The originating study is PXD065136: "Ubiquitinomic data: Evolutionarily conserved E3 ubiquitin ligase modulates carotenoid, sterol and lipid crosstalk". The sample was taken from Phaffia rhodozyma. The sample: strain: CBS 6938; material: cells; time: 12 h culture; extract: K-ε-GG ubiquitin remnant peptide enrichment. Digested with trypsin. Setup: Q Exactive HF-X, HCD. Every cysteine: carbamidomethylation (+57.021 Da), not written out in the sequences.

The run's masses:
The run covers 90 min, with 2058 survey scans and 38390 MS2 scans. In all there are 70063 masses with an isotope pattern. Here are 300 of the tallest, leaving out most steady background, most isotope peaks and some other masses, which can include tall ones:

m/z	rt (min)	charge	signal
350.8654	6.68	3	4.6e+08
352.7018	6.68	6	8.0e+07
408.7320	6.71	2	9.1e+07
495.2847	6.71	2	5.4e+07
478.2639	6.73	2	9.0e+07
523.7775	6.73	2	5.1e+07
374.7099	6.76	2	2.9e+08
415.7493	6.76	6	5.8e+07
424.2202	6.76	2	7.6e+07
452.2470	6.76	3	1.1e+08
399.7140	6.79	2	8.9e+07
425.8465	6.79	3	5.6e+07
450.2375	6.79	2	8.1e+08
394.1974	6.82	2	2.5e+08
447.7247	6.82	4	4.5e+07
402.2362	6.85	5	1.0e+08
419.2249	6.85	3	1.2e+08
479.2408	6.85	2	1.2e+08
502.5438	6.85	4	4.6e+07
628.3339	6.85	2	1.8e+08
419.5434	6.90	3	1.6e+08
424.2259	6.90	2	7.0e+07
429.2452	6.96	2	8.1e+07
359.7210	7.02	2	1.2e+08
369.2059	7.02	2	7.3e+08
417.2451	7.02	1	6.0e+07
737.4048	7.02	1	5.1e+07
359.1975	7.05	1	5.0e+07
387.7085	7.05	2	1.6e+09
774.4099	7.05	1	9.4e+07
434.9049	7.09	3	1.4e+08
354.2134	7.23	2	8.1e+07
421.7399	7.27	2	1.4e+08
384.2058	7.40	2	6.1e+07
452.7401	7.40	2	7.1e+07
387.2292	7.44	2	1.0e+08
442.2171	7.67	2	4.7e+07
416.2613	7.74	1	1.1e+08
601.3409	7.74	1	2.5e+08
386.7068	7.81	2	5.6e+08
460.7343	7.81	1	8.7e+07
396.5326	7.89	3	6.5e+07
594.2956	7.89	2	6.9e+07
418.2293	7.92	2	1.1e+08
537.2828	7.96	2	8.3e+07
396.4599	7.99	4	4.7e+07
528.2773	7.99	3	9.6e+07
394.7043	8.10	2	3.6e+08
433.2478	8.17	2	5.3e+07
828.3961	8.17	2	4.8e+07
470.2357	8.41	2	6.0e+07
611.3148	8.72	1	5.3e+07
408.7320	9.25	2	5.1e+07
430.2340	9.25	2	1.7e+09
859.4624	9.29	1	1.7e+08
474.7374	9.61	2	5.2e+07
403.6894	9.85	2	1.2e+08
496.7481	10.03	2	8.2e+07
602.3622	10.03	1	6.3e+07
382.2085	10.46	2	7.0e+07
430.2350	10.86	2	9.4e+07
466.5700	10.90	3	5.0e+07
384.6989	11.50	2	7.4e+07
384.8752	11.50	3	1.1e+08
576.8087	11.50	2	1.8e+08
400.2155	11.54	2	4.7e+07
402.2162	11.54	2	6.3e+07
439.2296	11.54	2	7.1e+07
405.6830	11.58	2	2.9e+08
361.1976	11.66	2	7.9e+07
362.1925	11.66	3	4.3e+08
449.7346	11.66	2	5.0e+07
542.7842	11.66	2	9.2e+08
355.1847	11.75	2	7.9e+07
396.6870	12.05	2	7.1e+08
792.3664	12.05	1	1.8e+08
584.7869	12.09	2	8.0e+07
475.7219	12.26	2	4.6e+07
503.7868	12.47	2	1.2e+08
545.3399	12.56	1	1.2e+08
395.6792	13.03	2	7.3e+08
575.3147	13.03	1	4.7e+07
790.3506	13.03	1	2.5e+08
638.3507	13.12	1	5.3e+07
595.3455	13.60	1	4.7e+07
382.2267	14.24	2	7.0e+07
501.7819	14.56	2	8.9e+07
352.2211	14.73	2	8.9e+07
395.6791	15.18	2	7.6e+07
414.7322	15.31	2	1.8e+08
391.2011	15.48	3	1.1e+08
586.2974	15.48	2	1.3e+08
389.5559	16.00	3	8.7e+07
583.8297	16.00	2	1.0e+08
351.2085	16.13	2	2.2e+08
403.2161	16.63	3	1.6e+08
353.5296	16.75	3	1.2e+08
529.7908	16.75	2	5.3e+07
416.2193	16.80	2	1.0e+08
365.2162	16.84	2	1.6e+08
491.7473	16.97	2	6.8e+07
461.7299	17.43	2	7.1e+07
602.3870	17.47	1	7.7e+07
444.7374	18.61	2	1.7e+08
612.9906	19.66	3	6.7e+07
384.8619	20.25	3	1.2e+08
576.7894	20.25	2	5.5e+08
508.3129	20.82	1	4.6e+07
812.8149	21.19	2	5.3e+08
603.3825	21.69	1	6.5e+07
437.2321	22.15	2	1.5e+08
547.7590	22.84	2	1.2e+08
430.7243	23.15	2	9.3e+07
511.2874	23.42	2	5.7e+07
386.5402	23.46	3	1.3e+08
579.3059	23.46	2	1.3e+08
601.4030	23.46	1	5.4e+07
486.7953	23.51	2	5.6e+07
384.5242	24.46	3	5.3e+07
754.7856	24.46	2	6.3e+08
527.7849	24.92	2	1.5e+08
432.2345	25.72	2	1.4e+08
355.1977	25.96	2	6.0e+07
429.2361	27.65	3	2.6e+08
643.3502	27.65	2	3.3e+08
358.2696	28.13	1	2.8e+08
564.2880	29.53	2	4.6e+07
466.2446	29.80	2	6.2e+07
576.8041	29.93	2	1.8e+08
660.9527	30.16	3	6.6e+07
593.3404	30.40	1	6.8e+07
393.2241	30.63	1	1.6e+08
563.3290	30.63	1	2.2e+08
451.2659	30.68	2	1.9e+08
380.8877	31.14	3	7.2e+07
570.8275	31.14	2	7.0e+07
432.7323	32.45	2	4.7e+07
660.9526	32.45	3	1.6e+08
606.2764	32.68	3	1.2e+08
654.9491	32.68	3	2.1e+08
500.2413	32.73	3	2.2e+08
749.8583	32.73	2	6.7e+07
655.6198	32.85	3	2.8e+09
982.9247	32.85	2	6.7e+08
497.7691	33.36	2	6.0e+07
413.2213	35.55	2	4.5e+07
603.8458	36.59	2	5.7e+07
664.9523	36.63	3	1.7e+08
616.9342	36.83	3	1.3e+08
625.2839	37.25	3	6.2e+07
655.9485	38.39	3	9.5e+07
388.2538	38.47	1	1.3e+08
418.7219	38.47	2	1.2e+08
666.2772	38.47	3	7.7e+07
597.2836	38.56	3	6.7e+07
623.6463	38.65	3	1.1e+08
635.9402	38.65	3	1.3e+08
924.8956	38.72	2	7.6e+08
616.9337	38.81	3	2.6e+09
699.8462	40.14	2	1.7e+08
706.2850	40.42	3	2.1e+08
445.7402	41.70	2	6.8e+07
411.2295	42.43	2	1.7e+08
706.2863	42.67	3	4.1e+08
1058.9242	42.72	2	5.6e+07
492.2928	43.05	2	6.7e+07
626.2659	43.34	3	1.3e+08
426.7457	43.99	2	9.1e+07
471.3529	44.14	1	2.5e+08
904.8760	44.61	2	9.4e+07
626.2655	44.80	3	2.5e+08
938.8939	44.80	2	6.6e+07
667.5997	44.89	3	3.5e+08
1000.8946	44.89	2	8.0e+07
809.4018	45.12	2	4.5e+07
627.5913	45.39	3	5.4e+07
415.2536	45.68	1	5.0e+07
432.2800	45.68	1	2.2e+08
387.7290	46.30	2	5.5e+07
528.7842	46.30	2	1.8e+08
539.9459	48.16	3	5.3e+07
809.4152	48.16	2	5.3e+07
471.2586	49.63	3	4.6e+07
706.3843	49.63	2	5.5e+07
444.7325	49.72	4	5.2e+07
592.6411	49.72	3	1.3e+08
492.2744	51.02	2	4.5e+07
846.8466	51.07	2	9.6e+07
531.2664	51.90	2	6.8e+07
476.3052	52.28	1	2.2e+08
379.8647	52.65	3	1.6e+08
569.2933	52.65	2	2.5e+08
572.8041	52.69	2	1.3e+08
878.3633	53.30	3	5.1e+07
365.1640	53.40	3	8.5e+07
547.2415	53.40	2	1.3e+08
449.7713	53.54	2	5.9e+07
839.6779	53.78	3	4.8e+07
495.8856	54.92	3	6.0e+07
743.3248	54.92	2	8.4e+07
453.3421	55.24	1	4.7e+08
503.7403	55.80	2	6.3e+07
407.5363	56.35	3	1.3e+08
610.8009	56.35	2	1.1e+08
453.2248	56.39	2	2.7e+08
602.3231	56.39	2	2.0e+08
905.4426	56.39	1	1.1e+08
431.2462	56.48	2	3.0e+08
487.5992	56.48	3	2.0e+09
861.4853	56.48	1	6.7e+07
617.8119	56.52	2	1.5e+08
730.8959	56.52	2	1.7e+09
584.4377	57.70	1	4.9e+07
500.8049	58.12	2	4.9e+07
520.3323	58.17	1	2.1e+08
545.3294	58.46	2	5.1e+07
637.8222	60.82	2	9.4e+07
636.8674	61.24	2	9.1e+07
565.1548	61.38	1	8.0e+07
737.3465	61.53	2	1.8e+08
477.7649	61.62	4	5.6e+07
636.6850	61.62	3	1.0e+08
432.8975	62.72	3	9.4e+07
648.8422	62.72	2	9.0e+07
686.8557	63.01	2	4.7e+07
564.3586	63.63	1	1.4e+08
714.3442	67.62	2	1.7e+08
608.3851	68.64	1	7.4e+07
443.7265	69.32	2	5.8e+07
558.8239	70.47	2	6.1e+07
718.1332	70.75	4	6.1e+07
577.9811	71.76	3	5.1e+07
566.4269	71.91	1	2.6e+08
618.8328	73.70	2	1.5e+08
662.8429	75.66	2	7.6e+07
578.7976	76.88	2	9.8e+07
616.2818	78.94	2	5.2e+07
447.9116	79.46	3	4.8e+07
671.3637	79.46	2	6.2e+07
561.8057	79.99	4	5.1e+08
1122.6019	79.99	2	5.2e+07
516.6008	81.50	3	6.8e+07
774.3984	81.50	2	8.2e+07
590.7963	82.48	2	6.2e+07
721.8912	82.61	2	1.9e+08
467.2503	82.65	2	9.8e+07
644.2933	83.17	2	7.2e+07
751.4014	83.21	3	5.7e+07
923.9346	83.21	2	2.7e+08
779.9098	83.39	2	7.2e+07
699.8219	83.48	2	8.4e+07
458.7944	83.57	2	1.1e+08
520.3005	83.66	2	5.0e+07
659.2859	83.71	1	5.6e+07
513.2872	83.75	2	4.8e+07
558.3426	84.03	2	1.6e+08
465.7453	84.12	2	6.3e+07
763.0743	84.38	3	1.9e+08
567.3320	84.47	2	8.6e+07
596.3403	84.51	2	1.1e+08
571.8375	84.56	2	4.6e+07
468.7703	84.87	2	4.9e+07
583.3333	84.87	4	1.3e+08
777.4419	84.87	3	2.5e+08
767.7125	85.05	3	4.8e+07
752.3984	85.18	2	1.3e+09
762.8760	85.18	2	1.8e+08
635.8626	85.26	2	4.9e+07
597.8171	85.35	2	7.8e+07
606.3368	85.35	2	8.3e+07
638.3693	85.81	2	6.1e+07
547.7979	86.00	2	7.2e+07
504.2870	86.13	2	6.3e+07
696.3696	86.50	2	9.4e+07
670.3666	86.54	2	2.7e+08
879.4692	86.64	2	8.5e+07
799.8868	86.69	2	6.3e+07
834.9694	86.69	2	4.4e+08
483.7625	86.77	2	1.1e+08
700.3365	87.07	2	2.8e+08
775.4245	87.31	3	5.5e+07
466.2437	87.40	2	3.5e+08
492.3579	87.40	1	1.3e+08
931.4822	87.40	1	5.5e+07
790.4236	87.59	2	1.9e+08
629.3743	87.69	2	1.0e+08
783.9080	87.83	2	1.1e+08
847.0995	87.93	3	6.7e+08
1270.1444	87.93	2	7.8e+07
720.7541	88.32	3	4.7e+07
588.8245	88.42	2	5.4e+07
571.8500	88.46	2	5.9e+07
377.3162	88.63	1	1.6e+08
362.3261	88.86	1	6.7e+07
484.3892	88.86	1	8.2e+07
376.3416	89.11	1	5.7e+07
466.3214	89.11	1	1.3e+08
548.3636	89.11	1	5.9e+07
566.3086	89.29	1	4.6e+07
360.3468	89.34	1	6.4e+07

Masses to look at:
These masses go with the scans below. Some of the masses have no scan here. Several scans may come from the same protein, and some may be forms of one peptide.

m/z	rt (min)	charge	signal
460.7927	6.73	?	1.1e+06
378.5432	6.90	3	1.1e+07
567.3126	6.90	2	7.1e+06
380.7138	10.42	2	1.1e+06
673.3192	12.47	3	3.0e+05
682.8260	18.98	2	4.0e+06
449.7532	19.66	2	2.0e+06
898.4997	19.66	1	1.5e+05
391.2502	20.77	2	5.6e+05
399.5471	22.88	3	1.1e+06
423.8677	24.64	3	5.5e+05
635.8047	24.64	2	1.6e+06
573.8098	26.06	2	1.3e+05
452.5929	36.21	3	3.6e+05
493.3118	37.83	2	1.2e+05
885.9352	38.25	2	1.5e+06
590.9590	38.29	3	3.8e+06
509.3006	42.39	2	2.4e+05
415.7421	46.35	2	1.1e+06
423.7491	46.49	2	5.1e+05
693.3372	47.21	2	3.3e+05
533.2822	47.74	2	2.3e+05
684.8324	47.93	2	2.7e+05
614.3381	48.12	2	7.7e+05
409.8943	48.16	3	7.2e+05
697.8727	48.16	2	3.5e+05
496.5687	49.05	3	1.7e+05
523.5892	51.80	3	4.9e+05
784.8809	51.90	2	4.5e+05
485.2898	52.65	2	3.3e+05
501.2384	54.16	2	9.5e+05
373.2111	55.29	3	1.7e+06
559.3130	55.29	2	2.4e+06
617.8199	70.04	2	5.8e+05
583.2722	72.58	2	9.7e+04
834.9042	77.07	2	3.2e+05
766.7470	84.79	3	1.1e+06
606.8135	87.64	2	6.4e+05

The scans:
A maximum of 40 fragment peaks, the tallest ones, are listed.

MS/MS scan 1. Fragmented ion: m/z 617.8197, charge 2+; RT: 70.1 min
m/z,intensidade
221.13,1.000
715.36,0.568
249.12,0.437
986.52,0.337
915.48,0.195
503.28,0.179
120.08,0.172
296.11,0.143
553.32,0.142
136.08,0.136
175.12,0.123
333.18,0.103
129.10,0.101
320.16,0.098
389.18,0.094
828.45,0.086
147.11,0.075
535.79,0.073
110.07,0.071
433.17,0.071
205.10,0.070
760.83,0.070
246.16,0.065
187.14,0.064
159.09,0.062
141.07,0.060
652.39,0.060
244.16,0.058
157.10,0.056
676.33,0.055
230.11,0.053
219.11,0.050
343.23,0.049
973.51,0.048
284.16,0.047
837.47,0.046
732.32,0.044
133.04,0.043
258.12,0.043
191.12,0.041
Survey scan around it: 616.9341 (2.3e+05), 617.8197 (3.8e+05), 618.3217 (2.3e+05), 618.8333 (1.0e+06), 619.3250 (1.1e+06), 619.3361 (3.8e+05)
Peptide: KMERTNSVGGR, tentative, 40%
Ion assignments:
mz,ion
175.12,y1
389.18,b3
828.45,y8-H2O

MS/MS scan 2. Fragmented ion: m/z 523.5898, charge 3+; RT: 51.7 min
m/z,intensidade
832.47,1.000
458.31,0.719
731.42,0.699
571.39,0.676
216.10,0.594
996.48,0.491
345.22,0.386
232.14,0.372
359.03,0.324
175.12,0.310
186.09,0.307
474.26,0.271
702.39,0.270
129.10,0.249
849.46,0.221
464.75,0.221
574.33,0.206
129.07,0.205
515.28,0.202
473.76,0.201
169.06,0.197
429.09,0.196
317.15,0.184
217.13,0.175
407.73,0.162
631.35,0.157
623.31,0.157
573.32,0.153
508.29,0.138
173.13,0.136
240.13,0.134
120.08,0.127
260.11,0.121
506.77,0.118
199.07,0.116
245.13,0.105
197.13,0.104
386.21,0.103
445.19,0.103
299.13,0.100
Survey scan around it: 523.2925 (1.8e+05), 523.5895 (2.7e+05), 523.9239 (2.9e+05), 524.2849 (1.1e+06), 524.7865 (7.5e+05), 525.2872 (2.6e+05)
Peptide: GQMQKPFEDAVYR, firm, 99%
Ion assignments:
mz,ion
175.12,y1
508.29,y4
623.31,y5
996.48,y8
186.09,b2
445.19,b4
169.06,b2-NH3
120.08,imm F
Likely also present: TNTCILLGR, charge 2, m/z 524.28; its peaks: b2 216.10, y2 232.14, b3 317.15, y3 345.22, y4 458.31, y5 571.39, y6 731.42, y7 832.47

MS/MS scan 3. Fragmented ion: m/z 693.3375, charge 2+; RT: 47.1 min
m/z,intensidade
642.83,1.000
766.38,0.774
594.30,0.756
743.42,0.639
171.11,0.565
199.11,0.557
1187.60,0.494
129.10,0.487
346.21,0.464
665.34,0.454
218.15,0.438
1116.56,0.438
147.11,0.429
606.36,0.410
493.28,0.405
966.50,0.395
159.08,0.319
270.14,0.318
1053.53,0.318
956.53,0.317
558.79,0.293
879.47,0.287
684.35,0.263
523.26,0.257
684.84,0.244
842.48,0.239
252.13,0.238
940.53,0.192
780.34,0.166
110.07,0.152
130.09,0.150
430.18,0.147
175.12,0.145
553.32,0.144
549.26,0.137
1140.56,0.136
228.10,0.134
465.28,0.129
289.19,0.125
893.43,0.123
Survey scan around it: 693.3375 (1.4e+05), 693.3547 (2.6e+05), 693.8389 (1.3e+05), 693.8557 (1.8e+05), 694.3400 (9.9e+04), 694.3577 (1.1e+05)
Peptide: TGSSSSLTAASFGGR, firm, 99%
Ion assignments:
mz,ion
175.12,y1
523.26,y5
594.30,y6
665.34,y7
766.38,y8
879.47,y9
966.50,y10
1053.53,y11
1140.56,y12
159.08,b2
228.10,b3-H2O
Likely also present: TPACNVHLFGAAK, charge 2, m/z 693.35; its peaks: y1 147.11, b2 199.11, y2 218.15, b3 270.14, y3 289.19, y4 346.21, b4 430.18, y5 493.28, y6 606.36, y7 743.42, b7 780.34, y8 842.48, b8 893.43, y9 956.53, y10 1116.56, y11 1187.60

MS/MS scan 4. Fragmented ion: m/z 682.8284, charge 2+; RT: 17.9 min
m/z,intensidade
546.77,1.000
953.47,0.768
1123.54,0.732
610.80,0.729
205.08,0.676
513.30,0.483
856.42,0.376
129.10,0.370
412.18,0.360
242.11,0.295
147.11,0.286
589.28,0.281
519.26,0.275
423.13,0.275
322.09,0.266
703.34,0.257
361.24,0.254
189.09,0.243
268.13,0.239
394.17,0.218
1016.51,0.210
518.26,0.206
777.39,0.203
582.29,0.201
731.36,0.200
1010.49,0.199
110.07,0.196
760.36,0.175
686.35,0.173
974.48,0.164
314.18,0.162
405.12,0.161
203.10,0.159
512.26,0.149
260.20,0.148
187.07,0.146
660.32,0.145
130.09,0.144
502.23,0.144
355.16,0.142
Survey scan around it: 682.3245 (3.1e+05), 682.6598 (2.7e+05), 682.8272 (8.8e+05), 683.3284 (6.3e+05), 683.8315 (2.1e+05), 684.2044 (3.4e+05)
Peptide: TTSTGSVAAPSEEK, good, 90%
Ion assignments:
mz,ion
147.11,y1
589.28,y5
660.32,y6
731.36,y7
974.48,y10
203.10,b2
129.10,y1-H2O
130.09,y1-NH3

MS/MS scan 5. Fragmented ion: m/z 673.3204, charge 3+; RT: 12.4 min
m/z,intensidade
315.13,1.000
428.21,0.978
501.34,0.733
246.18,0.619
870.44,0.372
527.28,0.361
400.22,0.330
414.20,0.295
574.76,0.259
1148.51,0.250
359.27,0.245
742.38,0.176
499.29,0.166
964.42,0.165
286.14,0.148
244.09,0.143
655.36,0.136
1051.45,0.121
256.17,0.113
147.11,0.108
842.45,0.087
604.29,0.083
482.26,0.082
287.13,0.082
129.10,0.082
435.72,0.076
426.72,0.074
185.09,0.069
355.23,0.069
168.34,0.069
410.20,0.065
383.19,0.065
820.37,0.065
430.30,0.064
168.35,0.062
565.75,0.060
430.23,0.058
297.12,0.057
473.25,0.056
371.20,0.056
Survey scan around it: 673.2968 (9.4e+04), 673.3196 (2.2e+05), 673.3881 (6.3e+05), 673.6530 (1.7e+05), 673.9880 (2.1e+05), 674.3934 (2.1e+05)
Peptide: GATSRPTAQPSGSSESSGPEK, good, 90%
Ion assignments:
mz,ion
147.11,y1
430.23,y4
604.29,y6
820.37,y8
964.42,y10
1051.45,y11
1148.51,y12
574.76,y12 2+
473.25,b5
742.38,b8
870.44,b9
435.72,b9 2+
129.10,y1-H2O
565.75,y12-H2O 2+
426.72,b9-H2O 2+
842.45,a9

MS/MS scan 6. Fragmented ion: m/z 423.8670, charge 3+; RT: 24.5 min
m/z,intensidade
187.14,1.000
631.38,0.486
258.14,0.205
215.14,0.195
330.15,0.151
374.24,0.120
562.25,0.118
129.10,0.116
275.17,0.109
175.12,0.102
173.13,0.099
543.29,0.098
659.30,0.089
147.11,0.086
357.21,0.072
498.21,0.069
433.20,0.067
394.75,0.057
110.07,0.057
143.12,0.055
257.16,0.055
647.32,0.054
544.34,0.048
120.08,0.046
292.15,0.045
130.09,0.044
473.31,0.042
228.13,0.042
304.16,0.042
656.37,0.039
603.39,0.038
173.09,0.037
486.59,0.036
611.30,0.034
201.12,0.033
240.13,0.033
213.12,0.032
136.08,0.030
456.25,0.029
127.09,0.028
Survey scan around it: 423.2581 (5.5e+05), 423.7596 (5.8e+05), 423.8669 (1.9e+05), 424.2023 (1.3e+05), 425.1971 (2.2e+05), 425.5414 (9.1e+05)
Peptide: MTHAGIPEEER, firm, 99%
Ion assignments:
mz,ion
175.12,y1
304.16,y2
433.20,y3
562.25,y4
659.30,y5
330.15,y5 2+
498.21,b5
611.30,b6
110.07,imm H

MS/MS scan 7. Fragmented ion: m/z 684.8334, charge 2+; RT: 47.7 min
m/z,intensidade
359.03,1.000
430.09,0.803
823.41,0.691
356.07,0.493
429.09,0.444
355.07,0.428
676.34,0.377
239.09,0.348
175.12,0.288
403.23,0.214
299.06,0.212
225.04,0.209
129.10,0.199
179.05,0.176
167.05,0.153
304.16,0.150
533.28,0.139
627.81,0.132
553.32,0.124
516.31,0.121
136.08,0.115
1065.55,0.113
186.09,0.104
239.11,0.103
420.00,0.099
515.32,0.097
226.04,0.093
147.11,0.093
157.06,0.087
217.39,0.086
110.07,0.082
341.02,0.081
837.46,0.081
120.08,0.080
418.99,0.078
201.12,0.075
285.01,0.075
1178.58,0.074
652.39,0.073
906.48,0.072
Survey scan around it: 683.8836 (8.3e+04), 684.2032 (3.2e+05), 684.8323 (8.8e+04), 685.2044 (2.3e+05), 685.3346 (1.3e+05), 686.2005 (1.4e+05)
Peptide: DSTK(+114.04)FCIVER, firm, 99%
Ion assignments:
mz,ion
175.12,y1
304.16,y2
403.23,y3
516.31,y4
676.34,y5
823.41,y6
1065.55,y7
533.28,y7 2+
120.08,imm F

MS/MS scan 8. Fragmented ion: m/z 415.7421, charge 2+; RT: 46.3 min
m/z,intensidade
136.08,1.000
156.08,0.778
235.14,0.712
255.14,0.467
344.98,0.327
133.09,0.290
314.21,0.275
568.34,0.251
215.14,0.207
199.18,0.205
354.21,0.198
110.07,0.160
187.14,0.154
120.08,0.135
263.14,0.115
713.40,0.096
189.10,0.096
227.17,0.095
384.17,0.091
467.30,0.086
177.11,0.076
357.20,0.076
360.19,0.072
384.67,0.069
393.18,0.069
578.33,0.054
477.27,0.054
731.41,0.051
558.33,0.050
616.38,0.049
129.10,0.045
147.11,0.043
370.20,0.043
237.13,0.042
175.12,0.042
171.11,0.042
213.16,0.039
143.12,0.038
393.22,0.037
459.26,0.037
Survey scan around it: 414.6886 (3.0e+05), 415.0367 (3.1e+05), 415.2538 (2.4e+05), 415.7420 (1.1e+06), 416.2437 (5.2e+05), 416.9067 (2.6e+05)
Peptide: VYTIVVH, firm, 99%
Ion assignments:
mz,ion
156.08,y1
255.14,y2
354.21,y3
467.30,y4
568.34,y5
731.41,y6
263.14,b2
477.27,b4
237.13,y2-H2O
713.40,y6-H2O
357.20,y6-H2O 2+
459.26,b4-H2O
558.33,b5-H2O
235.14,a2
187.14,int. TI-CO
213.16,int. IV
215.14,int. TI
314.21,int. TIV
110.07,imm H
136.08,imm Y

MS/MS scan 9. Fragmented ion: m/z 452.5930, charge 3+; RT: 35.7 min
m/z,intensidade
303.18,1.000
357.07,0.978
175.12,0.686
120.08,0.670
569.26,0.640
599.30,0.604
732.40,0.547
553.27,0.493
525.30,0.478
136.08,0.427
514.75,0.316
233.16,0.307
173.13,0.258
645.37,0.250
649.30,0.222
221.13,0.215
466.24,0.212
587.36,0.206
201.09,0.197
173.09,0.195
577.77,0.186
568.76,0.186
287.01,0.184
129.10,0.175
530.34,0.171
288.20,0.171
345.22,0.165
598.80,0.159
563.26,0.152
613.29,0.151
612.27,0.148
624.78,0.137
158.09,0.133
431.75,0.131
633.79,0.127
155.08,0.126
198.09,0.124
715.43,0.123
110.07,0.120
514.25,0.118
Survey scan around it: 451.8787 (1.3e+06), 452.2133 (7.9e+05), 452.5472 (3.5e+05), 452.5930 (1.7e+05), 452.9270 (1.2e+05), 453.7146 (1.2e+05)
Peptide: KGLPEVSDK(+114.04)IR, firm, 99%
Ion assignments:
mz,ion
175.12,y1
288.20,y2
530.34,y3
645.37,y4
732.40,y5
525.30,b5
158.09,y1-NH3

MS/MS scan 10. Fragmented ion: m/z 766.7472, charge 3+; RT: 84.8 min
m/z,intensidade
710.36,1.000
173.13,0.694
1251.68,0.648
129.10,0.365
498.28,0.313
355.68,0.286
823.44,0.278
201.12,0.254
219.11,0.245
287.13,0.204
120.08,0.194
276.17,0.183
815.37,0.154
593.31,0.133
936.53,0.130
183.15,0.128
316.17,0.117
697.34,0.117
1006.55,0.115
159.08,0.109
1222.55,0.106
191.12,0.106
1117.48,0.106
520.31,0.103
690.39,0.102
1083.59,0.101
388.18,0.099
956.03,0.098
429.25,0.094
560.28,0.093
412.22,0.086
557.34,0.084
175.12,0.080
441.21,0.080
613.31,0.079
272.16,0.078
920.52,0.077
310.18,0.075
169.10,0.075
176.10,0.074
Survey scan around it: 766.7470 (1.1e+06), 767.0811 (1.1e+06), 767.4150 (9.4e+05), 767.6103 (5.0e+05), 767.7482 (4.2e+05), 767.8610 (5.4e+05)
Peptide: TGQTAEALFKPAFILPDVHSR, firm, 99%
Ion assignments:
mz,ion
175.12,y1
498.28,y4
613.31,y5
710.36,y6
355.68,y6 2+
823.44,y7
412.22,y7 2+
936.53,y8
1083.59,y9
1251.68,y11
690.39,y12 2+
920.52,y16 2+
956.03,y17 2+
1006.55,y18 2+
159.08,b2
287.13,b3
388.18,b4
441.21,b5-H2O
169.10,int. PA
191.12,int. AF-CO
219.11,int. AF
276.17,int. FK
316.17,int. PAF
429.25,int. PAFI
120.08,imm F

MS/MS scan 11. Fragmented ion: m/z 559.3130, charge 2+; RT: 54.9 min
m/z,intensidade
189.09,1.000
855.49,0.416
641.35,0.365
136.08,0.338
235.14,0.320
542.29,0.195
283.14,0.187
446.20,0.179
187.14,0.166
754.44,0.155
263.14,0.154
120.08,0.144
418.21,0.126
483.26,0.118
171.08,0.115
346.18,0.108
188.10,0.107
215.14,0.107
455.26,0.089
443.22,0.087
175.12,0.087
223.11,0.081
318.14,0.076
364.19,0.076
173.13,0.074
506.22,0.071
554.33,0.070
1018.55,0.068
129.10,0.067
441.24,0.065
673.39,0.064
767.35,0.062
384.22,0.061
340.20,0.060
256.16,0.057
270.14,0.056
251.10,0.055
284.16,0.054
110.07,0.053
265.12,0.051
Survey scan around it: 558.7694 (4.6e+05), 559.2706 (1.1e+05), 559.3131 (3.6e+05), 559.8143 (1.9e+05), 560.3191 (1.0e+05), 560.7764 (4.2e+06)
Relative to scan 8, the neutral mass is about 287.14 Da heavier. Recurring here: that scan's b2. Moved by the same mass: scan 8's y1 to 443.22 (y3 here), y2 to 542.29 (y4 here), y3 to 641.35 (y5 here), y4 to 754.44 (y6 here), y5 to 855.49 (y7 here).
Peptide: VYTIVVHMR, firm, 99%
Ion assignments:
mz,ion
175.12,y1
443.22,y3
542.29,y4
641.35,y5
754.44,y6
855.49,y7
1018.55,y8
263.14,b2
364.19,b3
346.18,b3-H2O
235.14,a2
187.14,int. TI-CO
215.14,int. TI
265.12,int. YT
110.07,imm H
136.08,imm Y

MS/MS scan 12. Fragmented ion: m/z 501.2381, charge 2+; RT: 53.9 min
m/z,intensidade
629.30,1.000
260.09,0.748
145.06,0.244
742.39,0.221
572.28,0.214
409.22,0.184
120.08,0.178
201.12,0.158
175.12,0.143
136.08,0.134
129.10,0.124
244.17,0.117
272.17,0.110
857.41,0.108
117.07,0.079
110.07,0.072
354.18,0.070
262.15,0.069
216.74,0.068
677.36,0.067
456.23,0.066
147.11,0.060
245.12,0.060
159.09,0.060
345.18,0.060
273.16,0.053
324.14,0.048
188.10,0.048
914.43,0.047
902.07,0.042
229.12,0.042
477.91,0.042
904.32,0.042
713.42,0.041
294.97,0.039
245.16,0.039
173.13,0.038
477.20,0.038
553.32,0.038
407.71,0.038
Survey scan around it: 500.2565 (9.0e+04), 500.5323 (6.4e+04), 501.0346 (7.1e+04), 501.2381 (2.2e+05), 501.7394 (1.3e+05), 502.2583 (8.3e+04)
Peptide: SGDLGYFSR, firm, 99%
Ion assignments:
mz,ion
175.12,y1
262.15,y2
409.22,y3
572.28,y4
629.30,y5
742.39,y6
857.41,y7
914.43,y8
145.06,b2
260.09,b3
245.12,y2-NH3
117.07,a2
201.12,int. DL-CO
229.12,int. DL
120.08,imm F
136.08,imm Y

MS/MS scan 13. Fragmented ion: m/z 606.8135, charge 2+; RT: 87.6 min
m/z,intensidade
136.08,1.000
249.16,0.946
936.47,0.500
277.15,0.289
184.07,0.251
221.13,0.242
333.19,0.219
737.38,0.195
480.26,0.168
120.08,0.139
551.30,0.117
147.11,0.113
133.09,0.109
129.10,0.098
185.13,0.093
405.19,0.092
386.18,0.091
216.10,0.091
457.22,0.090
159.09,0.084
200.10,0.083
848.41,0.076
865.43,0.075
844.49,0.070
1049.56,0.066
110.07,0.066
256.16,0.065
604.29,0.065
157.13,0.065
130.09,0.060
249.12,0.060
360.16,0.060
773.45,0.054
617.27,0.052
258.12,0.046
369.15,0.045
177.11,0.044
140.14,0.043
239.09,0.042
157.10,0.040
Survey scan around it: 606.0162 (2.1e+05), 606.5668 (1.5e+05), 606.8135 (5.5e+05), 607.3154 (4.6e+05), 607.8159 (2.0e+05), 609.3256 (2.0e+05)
Peptide: YLAQWAFWK, firm, 99%
Ion assignments:
mz,ion
147.11,y1
333.19,y2
480.26,y3
551.30,y4
737.38,y5
865.43,y6
936.47,y7
1049.56,y8
277.15,b2
129.10,y1-H2O
130.09,y1-NH3
848.41,y6-NH3
249.16,a2
157.13,int. LA-CO
185.13,int. LA
200.10,int. AQ
258.12,int. WA
386.18,int. AQW
405.19,int. WAF
457.22,int. AQWA
120.08,imm F
136.08,imm Y
159.09,imm W

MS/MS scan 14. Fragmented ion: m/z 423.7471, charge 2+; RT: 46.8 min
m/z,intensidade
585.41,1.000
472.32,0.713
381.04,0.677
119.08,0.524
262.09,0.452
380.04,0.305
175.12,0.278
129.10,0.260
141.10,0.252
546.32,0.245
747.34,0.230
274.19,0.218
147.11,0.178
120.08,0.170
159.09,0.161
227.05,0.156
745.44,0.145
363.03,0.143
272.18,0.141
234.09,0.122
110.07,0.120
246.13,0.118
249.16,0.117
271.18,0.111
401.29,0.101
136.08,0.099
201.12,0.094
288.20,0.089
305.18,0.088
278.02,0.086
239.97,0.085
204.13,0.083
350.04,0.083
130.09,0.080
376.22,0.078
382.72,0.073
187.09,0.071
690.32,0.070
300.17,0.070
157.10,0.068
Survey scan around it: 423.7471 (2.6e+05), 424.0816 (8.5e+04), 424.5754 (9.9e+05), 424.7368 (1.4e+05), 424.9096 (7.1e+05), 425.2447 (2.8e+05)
Peptide: TCIAIIR, firm, 99%
Ion assignments:
mz,ion
175.12,y1
288.20,y2
401.29,y3
472.32,y4
585.41,y5
745.44,y6
262.09,b2
271.18,y2-NH3
234.09,a2

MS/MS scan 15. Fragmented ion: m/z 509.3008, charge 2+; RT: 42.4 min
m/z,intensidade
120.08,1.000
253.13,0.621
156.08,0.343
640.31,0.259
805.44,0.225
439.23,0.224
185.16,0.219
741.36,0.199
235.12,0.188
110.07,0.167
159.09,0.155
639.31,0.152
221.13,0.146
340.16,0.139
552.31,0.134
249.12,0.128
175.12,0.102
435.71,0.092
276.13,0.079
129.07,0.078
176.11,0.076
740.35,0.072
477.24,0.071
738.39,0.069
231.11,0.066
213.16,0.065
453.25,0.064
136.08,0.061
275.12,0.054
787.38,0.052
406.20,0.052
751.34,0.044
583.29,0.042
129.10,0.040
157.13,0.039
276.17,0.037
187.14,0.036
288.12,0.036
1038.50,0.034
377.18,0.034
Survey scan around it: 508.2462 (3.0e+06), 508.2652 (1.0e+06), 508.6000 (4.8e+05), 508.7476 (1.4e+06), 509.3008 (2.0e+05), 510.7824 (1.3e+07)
Peptide: VISTETIVR, good, 90%
Ion assignments:
mz,ion
175.12,y1
805.44,y7
213.16,b2
185.16,a2

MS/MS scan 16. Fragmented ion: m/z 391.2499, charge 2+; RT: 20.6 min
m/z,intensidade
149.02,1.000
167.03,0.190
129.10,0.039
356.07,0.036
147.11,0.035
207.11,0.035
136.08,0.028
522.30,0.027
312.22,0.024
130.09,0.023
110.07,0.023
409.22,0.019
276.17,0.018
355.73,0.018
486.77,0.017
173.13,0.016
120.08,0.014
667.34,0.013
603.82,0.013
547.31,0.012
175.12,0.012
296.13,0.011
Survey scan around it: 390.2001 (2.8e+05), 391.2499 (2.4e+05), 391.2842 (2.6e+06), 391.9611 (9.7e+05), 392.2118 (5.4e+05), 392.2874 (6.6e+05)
Peptide: ASHLLIK, good, 90%
Ion assignments:
mz,ion
147.11,y1
312.22,y5 2+
355.73,y6 2+
296.13,b3
409.22,b4
522.30,b5
129.10,y1-H2O
130.09,y1-NH3
110.07,imm H

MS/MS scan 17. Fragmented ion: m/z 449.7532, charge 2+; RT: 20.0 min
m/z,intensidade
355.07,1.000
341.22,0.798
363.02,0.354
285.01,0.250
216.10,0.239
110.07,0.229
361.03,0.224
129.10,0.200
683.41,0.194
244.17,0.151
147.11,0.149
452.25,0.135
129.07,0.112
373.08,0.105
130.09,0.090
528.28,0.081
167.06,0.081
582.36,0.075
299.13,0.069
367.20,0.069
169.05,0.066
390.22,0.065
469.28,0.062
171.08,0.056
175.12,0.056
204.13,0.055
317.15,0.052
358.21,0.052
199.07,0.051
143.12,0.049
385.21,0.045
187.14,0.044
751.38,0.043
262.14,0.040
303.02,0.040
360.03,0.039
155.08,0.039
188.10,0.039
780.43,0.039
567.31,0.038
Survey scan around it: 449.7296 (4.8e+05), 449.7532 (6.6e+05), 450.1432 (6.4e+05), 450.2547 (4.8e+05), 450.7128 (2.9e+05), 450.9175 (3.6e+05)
Peptide: TNTIQPPK, firm, 99%
Ion assignments:
mz,ion
147.11,y1
244.17,y2
341.22,y3
469.28,y4
582.36,y5
683.41,y6
216.10,b2
317.15,b3
129.10,y1-H2O
130.09,y1-NH3
452.25,y4-NH3
780.43,y7-NH3
390.22,y7-H2O 2+
199.07,b2-NH3
299.13,b3-H2O
188.10,a2

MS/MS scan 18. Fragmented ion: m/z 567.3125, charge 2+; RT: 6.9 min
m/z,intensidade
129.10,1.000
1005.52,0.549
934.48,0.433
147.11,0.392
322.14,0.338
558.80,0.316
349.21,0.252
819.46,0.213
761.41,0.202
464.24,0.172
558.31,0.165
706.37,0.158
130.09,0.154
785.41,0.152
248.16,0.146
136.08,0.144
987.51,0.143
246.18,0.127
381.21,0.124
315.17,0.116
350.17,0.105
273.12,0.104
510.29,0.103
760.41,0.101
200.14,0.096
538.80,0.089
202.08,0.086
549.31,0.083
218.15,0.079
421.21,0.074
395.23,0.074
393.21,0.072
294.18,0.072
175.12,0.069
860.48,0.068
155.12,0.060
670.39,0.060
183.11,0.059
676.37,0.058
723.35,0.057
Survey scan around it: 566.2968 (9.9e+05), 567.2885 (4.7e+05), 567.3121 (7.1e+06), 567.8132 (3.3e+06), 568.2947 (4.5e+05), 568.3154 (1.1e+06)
Peptide: KADLK(+114.04)DTTK, firm, 99%
Ion assignments:
mz,ion
147.11,y1
248.16,y2
349.21,y3
464.24,y4
706.37,y5
819.46,y6
934.48,y7
1005.52,y8
200.14,b2
315.17,b3
670.39,b5
785.41,b6
393.21,b6 2+
987.51,b8
129.10,y1-H2O
130.09,y1-NH3
183.11,b2-NH3
558.31,p-H2O 2+
558.80,p-NH3 2+

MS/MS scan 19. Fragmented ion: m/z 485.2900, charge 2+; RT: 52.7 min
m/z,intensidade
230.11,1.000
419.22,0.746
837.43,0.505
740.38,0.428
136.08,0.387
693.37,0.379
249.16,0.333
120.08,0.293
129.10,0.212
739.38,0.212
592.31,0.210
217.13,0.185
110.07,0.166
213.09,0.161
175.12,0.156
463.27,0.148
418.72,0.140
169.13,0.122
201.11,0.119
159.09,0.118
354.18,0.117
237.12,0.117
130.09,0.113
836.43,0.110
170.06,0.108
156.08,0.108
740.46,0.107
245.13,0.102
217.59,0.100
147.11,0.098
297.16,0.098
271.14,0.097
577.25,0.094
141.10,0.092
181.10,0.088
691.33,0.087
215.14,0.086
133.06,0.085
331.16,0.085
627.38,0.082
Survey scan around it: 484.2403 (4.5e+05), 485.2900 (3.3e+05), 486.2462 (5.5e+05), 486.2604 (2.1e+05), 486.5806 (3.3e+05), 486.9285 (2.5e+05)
Peptide: LK(+114.04)LGITPN, tentative, 50%
Ion assignments:
mz,ion
133.06,y1
230.11,y2
331.16,y3
740.46,b6
213.09,y2-NH3

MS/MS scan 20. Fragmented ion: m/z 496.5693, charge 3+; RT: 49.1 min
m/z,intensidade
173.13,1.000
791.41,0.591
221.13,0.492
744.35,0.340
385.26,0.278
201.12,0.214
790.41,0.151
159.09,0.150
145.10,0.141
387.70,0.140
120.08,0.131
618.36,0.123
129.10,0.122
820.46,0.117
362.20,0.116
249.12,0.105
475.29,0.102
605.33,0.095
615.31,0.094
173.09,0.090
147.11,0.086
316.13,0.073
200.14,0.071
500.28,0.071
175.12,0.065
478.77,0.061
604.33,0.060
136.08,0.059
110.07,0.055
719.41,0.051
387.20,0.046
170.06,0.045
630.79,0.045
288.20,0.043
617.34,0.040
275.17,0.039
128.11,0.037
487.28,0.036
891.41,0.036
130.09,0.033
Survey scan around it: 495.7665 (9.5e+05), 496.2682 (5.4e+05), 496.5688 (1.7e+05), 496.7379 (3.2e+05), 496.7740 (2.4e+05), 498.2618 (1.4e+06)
Peptide: NLGSFHSYYSGQK, fair, 65%
Ion assignments:
mz,ion
147.11,y1
275.17,y2
630.79,y11 2+
129.10,y1-H2O
130.09,y1-NH3
200.14,a2
110.07,imm H
120.08,imm F
136.08,imm Y
Likely also present: TFEDDPLR, charge 2, m/z 496.74; its peaks: y1 175.12, b2 249.12, y2 288.20, y3 385.26, y4 500.28, y5 615.31, y6 744.35

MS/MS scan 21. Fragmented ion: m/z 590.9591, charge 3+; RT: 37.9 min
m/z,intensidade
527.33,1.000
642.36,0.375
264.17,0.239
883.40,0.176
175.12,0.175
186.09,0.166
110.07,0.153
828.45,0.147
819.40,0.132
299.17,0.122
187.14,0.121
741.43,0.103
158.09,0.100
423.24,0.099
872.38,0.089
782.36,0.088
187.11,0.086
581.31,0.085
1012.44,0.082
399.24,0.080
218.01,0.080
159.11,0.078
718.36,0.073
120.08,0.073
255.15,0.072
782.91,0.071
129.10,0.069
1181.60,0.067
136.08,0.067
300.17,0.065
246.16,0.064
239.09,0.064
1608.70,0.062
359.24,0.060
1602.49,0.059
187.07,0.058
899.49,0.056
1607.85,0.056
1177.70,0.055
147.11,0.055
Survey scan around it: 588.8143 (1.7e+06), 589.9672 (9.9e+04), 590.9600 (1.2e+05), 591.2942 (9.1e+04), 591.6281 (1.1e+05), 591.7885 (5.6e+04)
Peptide: GK(+114.04)VDGDGEASVDPAIAR, firm, 99%
Ion assignments:
mz,ion
175.12,y1
246.16,y2
359.24,y3
527.33,y5
264.17,y5 2+
642.36,y6
741.43,y7
828.45,y8
899.49,y9
300.17,b2
399.24,b3
872.38,b8
158.09,y1-NH3
1012.44,b10-H2O
159.11,int. SV-CO
187.07,int. GE
187.11,int. SV

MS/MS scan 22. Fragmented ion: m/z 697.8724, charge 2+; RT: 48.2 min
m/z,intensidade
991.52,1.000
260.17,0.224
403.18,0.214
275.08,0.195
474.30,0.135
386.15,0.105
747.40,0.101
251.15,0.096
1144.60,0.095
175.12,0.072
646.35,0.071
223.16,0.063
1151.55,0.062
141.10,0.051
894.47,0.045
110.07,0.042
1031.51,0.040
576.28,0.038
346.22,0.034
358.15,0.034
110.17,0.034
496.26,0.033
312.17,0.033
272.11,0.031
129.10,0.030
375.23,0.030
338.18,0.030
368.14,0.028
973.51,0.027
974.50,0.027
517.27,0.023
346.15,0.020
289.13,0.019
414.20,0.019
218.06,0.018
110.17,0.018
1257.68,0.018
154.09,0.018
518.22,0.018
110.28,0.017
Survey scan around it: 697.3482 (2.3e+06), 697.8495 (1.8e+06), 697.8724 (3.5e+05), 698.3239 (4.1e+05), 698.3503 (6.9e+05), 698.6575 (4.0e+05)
Peptide: HLLSEANLPTSGR, good, 90%
Ion assignments:
mz,ion
175.12,y1
517.27,y5
1031.51,y10
1144.60,y11
1257.68,y12
251.15,b2
346.22,b3-H2O
223.16,a2
110.07,imm H

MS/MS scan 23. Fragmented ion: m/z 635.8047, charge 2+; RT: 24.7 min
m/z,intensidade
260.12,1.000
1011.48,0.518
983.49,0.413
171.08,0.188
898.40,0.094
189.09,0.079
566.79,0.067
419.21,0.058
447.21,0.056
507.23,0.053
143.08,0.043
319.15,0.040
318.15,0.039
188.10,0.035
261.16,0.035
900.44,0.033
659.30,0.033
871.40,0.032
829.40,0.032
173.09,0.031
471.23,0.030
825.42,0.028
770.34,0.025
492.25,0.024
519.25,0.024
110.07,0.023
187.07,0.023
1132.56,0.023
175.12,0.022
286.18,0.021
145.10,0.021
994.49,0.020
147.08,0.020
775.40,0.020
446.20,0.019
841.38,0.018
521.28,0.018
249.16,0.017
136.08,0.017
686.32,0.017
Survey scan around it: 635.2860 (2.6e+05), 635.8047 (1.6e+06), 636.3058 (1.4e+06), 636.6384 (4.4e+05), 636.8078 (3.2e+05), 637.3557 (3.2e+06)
Peptide: MTHAGIPEEER selected as M+1, tentative, 50%
Ion assignments:
mz,ion
175.12,y1
659.30,y5
829.40,y7
900.44,y8
519.25,y9 2+
110.07,imm H

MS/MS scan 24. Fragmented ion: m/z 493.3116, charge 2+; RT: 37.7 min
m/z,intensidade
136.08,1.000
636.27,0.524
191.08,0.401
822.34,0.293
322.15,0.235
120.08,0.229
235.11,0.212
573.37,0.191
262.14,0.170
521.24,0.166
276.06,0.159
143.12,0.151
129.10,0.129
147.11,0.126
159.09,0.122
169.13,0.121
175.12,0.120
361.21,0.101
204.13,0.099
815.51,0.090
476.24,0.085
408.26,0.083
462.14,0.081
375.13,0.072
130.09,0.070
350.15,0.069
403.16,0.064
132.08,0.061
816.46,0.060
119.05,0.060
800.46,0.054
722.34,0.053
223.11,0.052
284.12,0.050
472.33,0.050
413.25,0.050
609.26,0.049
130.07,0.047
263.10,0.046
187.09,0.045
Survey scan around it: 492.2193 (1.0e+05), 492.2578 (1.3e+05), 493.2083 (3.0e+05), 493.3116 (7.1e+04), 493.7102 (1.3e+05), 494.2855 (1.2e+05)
Peptide: GIK(+114.04)TLALR, good, 90%
Ion assignments:
mz,ion
175.12,y1
472.33,y4
573.37,y5
815.51,y6
408.26,y6 2+
413.25,b3
143.12,a2
Likely also present: YWDCVDK, charge 2, m/z 493.21; its peaks: y1 147.11, y2 262.14, b2 350.15, y3 361.21, y4 521.24, y5 636.27, y6 822.34

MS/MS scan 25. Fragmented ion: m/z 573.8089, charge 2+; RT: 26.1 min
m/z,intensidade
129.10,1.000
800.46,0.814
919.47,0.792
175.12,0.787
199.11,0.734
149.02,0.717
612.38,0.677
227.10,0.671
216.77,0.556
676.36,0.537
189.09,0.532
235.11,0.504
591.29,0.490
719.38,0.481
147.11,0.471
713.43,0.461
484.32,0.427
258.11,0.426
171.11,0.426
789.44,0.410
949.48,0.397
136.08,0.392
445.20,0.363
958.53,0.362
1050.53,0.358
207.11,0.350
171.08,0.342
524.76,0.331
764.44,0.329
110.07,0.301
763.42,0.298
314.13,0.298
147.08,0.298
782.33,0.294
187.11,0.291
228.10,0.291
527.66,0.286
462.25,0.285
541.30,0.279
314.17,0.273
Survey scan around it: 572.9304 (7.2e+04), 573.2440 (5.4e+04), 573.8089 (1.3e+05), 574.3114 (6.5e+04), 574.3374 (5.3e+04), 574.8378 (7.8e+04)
Peptide: TSSASTGAPLVR, firm, 99%
Ion assignments:
mz,ion
175.12,y1
484.32,y4
612.38,y6
713.43,y7
800.46,y8
958.53,y10
189.09,b2
171.08,b2-H2O
258.11,b3-H2O

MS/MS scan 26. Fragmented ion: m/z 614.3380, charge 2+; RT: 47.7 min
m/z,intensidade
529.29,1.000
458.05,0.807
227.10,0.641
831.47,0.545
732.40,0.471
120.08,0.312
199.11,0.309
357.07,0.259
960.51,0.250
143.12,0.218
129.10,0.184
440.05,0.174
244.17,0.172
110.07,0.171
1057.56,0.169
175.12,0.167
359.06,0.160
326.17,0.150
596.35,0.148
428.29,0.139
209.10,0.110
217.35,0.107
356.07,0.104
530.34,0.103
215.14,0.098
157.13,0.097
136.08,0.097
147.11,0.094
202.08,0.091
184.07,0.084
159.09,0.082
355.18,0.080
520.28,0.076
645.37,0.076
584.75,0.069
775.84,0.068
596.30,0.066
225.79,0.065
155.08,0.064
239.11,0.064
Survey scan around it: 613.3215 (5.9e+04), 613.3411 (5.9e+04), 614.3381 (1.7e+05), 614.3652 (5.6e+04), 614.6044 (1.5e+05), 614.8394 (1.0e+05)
Compared with scan 9, this peptide measures about 128.10 Da lighter. Recurring here: that scan's y1, y3, y4 and y5.
Peptide: GLPEVSDK(+114.04)IR, firm, 99%
Ion assignments:
mz,ion
175.12,y1
530.34,y3
645.37,y4
732.40,y5
831.47,y6
960.51,y7
1057.56,y8
529.29,y8 2+
520.28,y8-H2O 2+
143.12,a2
326.17,int. PEV

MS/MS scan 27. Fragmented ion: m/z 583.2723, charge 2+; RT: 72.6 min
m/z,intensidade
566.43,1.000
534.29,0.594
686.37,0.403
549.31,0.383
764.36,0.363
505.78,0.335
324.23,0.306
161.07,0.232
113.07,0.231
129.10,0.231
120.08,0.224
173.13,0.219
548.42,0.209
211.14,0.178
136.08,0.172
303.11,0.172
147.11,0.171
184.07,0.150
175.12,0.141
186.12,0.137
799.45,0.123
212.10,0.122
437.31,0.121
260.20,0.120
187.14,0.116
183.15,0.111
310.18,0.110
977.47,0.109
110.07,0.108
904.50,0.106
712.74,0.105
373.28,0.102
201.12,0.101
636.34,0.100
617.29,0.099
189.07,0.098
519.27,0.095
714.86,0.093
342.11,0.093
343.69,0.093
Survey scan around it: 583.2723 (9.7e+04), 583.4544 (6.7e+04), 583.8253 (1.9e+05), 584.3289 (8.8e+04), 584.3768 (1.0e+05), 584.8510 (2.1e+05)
Peptide: GMNVFSGYYK, firm, 99%
Ion assignments:
mz,ion
147.11,y1
310.18,y2
617.29,y5
764.36,y6
977.47,y8
189.07,b2
303.11,b3
129.10,y1-H2O
161.07,a2
120.08,imm F
136.08,imm Y

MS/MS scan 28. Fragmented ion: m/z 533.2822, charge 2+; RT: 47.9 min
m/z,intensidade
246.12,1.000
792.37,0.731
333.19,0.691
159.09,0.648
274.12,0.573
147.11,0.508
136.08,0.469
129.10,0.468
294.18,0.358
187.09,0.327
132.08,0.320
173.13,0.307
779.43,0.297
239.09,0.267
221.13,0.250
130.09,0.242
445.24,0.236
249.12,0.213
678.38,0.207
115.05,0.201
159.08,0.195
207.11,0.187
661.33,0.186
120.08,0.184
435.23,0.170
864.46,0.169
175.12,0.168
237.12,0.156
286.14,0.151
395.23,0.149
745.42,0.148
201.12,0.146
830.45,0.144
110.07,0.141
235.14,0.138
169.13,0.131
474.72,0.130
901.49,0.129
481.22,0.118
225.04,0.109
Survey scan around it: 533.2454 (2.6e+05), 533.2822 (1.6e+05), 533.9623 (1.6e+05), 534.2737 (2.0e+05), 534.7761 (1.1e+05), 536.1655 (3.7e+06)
Peptide: TGQTAEALFK, firm, 99%
Ion assignments:
mz,ion
147.11,y1
294.18,y2
678.38,y6
779.43,y7
159.08,b2
129.10,y1-H2O
130.09,y1-NH3
445.24,y8-H2O 2+
120.08,imm F

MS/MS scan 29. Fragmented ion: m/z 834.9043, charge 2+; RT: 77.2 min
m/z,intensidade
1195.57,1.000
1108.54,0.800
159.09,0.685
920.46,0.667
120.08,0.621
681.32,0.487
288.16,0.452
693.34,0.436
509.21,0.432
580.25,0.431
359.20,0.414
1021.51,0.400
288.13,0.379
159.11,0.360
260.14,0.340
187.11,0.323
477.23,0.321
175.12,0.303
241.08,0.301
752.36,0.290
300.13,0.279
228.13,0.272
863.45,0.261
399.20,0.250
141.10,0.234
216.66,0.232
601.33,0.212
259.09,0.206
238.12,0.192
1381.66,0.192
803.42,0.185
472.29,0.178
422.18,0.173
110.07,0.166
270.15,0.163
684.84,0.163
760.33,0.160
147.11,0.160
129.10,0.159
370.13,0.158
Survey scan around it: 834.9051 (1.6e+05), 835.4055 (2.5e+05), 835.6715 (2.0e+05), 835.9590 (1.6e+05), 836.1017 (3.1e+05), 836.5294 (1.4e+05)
Peptide: SVTWSSTGGLLASCSR, firm, 99%
Ion assignments:
mz,ion
175.12,y1
422.18,y3
509.21,y4
580.25,y5
693.34,y6
863.45,y8
920.46,y9
1021.51,y10
1108.54,y11
1195.57,y12
1381.66,y13
187.11,b2
288.16,b3
270.15,b3-H2O
159.11,a2
228.13,int. GGL
260.14,int. TW-CO
288.13,int. TW
159.09,imm W

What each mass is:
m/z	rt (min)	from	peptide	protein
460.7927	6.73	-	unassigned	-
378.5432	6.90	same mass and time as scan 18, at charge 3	KADLK(+114.04)DTTK	Pre-mRNA-splicing factor SLU7 (A0A0F7SKX3)
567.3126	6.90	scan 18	KADLK(+114.04)DTTK	Pre-mRNA-splicing factor SLU7 (A0A0F7SKX3)
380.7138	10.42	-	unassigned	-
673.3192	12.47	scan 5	GATSRPTAQPSGSSESSGPEK	Peptidyl-prolyl cis-trans isomerase (A0A0F7SGR6)
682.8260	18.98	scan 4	TTSTGSVAAPSEEK	Putative nucleic acid-binding protein Hcc-1/proliferation associated cytokine-inducible protein, contains SAP domain (A0A0F7SIV8)
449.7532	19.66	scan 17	TNTIQPPK	Putative nucleic acid-binding protein Hcc-1/proliferation associated cytokine-inducible protein, contains SAP domain (A0A0F7SIV8)
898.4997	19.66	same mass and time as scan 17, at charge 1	TNTIQPPK	Putative nucleic acid-binding protein Hcc-1/proliferation associated cytokine-inducible protein, contains SAP domain (A0A0F7SIV8)
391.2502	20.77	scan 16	ASHLLIK	Peptidyl-prolyl cis-trans isomerase (A0A0F7SGR6)
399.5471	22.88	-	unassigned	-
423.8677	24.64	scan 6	MTHAGIPEEER	cystathionine gamma-lyase (A0A0F7SW21)
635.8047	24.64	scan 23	MTHAGIPEEER selected as M+1 (uncertain)	cystathionine gamma-lyase (A0A0F7SW21), if the peptide is right
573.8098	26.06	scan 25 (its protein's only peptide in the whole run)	TSSASTGAPLVR	Wings apart-like protein (A0A0F7SJ60) (rests on one peptide)
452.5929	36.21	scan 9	KGLPEVSDK(+114.04)IR	cystathionine gamma-lyase (A0A0F7SW21)
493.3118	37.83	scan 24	GIK(+114.04)TLALR	cystathionine gamma-lyase (A0A0F7SW21)
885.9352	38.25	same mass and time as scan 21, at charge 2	GK(+114.04)VDGDGEASVDPAIAR	Duf895 domain membrane protein (A0A0F7SM46)
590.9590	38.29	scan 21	GK(+114.04)VDGDGEASVDPAIAR	Duf895 domain membrane protein (A0A0F7SM46)
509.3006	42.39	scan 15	VISTETIVR	cystathionine gamma-lyase (A0A0F7SW21)
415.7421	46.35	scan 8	VYTIVVH	Dimeric alpha-beta barrel (A0A0F7SGM0)
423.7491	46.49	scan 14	TCIAIIR	Uncharacterized conserved protein, contains TBC domain (A0A0F7SVU8)
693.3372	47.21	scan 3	TGSSSSLTAASFGGR	Uncharacterized conserved protein, contains TBC domain (A0A0F7SVU8)
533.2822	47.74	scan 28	TGQTAEALFK	CIA1
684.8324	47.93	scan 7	DSTK(+114.04)FCIVER	Dimeric alpha-beta barrel (A0A0F7SGM0)
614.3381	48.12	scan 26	GLPEVSDK(+114.04)IR	cystathionine gamma-lyase (A0A0F7SW21)
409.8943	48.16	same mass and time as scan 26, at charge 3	GLPEVSDK(+114.04)IR	cystathionine gamma-lyase (A0A0F7SW21)
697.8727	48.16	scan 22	HLLSEANLPTSGR	Putative nucleic acid-binding protein Hcc-1/proliferation associated cytokine-inducible protein, contains SAP domain (A0A0F7SIV8)
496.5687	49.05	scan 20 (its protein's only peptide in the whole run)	NLGSFHSYYSGQK (uncertain)	RNA lariat debranching enzyme (A0A0F7SQR8), if the peptide is right (rests on one peptide)
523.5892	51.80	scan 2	GQMQKPFEDAVYR	Peptidyl-prolyl cis-trans isomerase (A0A0F7SGR6)
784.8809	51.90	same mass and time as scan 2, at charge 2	GQMQKPFEDAVYR	Peptidyl-prolyl cis-trans isomerase (A0A0F7SGR6)
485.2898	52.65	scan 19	LK(+114.04)LGITPN (uncertain)	cystathionine gamma-lyase (A0A0F7SW21), if the peptide is right
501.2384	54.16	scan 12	SGDLGYFSR	Peptidyl-prolyl cis-trans isomerase (A0A0F7SGR6)
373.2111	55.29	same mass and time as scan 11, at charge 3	VYTIVVHMR	Dimeric alpha-beta barrel (A0A0F7SGM0)
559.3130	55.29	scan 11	VYTIVVHMR	Dimeric alpha-beta barrel (A0A0F7SGM0)
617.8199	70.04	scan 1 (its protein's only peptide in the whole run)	KMERTNSVGGR (only a guess)	DNA replication regulator Sld3 (A0A0F7SGS7), if the peptide is right (rests on one peptide)
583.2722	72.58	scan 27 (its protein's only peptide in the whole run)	GMNVFSGYYK	Long-chain acyl-CoA synthetases (AMP-forming) (A0A0F7SMZ3) (rests on one peptide)
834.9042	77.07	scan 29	SVTWSSTGGLLASCSR	CIA1
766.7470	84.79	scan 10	TGQTAEALFKPAFILPDVHSR	CIA1
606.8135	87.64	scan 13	YLAQWAFWK	Duf895 domain membrane protein (A0A0F7SM46)

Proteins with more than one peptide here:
- Scans 2, 5, 12 and 16: 4 peptides of Peptidyl-prolyl cis-trans isomerase (A0A0F7SGR6, Phaffia rhodozyma). These scans cover residues 53-73, 76-82 and 138-159 of its 182 residues.
- Scans 3 and 14: 2 peptides of Uncharacterized conserved protein, contains TBC domain (A0A0F7SVU8, Phaffia rhodozyma). These scans cover residues 181-195 and 561-567 of its 683 residues.
- Scans 4, 17 and 22: 3 peptides of Putative nucleic acid-binding protein Hcc-1/proliferation associated cytokine-inducible protein, contains SAP domain (A0A0F7SIV8, Phaffia rhodozyma). These scans cover residues 19-31, 96-109 and 146-153 of its 206 residues.
- Scans 6, 9, 15, 24 and 26: 5 peptides of cystathionine gamma-lyase (A0A0F7SW21, Phaffia rhodozyma). These scans cover residues 157-165, 221-231, 252-259 and 368-378 of its 415 residues. Scans 19 and 23 may belong here too.
- Scans 7, 8 and 11: 3 peptides of Dimeric alpha-beta barrel (A0A0F7SGM0, Phaffia rhodozyma). These scans cover residues 2-10 and 47-56 of its 95 residues.
- Scans 10, 28 and 29: 3 peptides of Probable cytosolic iron-sulfur protein assembly protein 1 (CIA1, A0A0F7SS68, Phaffia rhodozyma). These scans cover residues 127-142 and 242-262 of its 384 residues.
- Scans 13 and 21: 2 peptides of Duf895 domain membrane protein (A0A0F7SM46, Phaffia rhodozyma). These scans cover residues 158-166 and 458-474 of its 475 residues.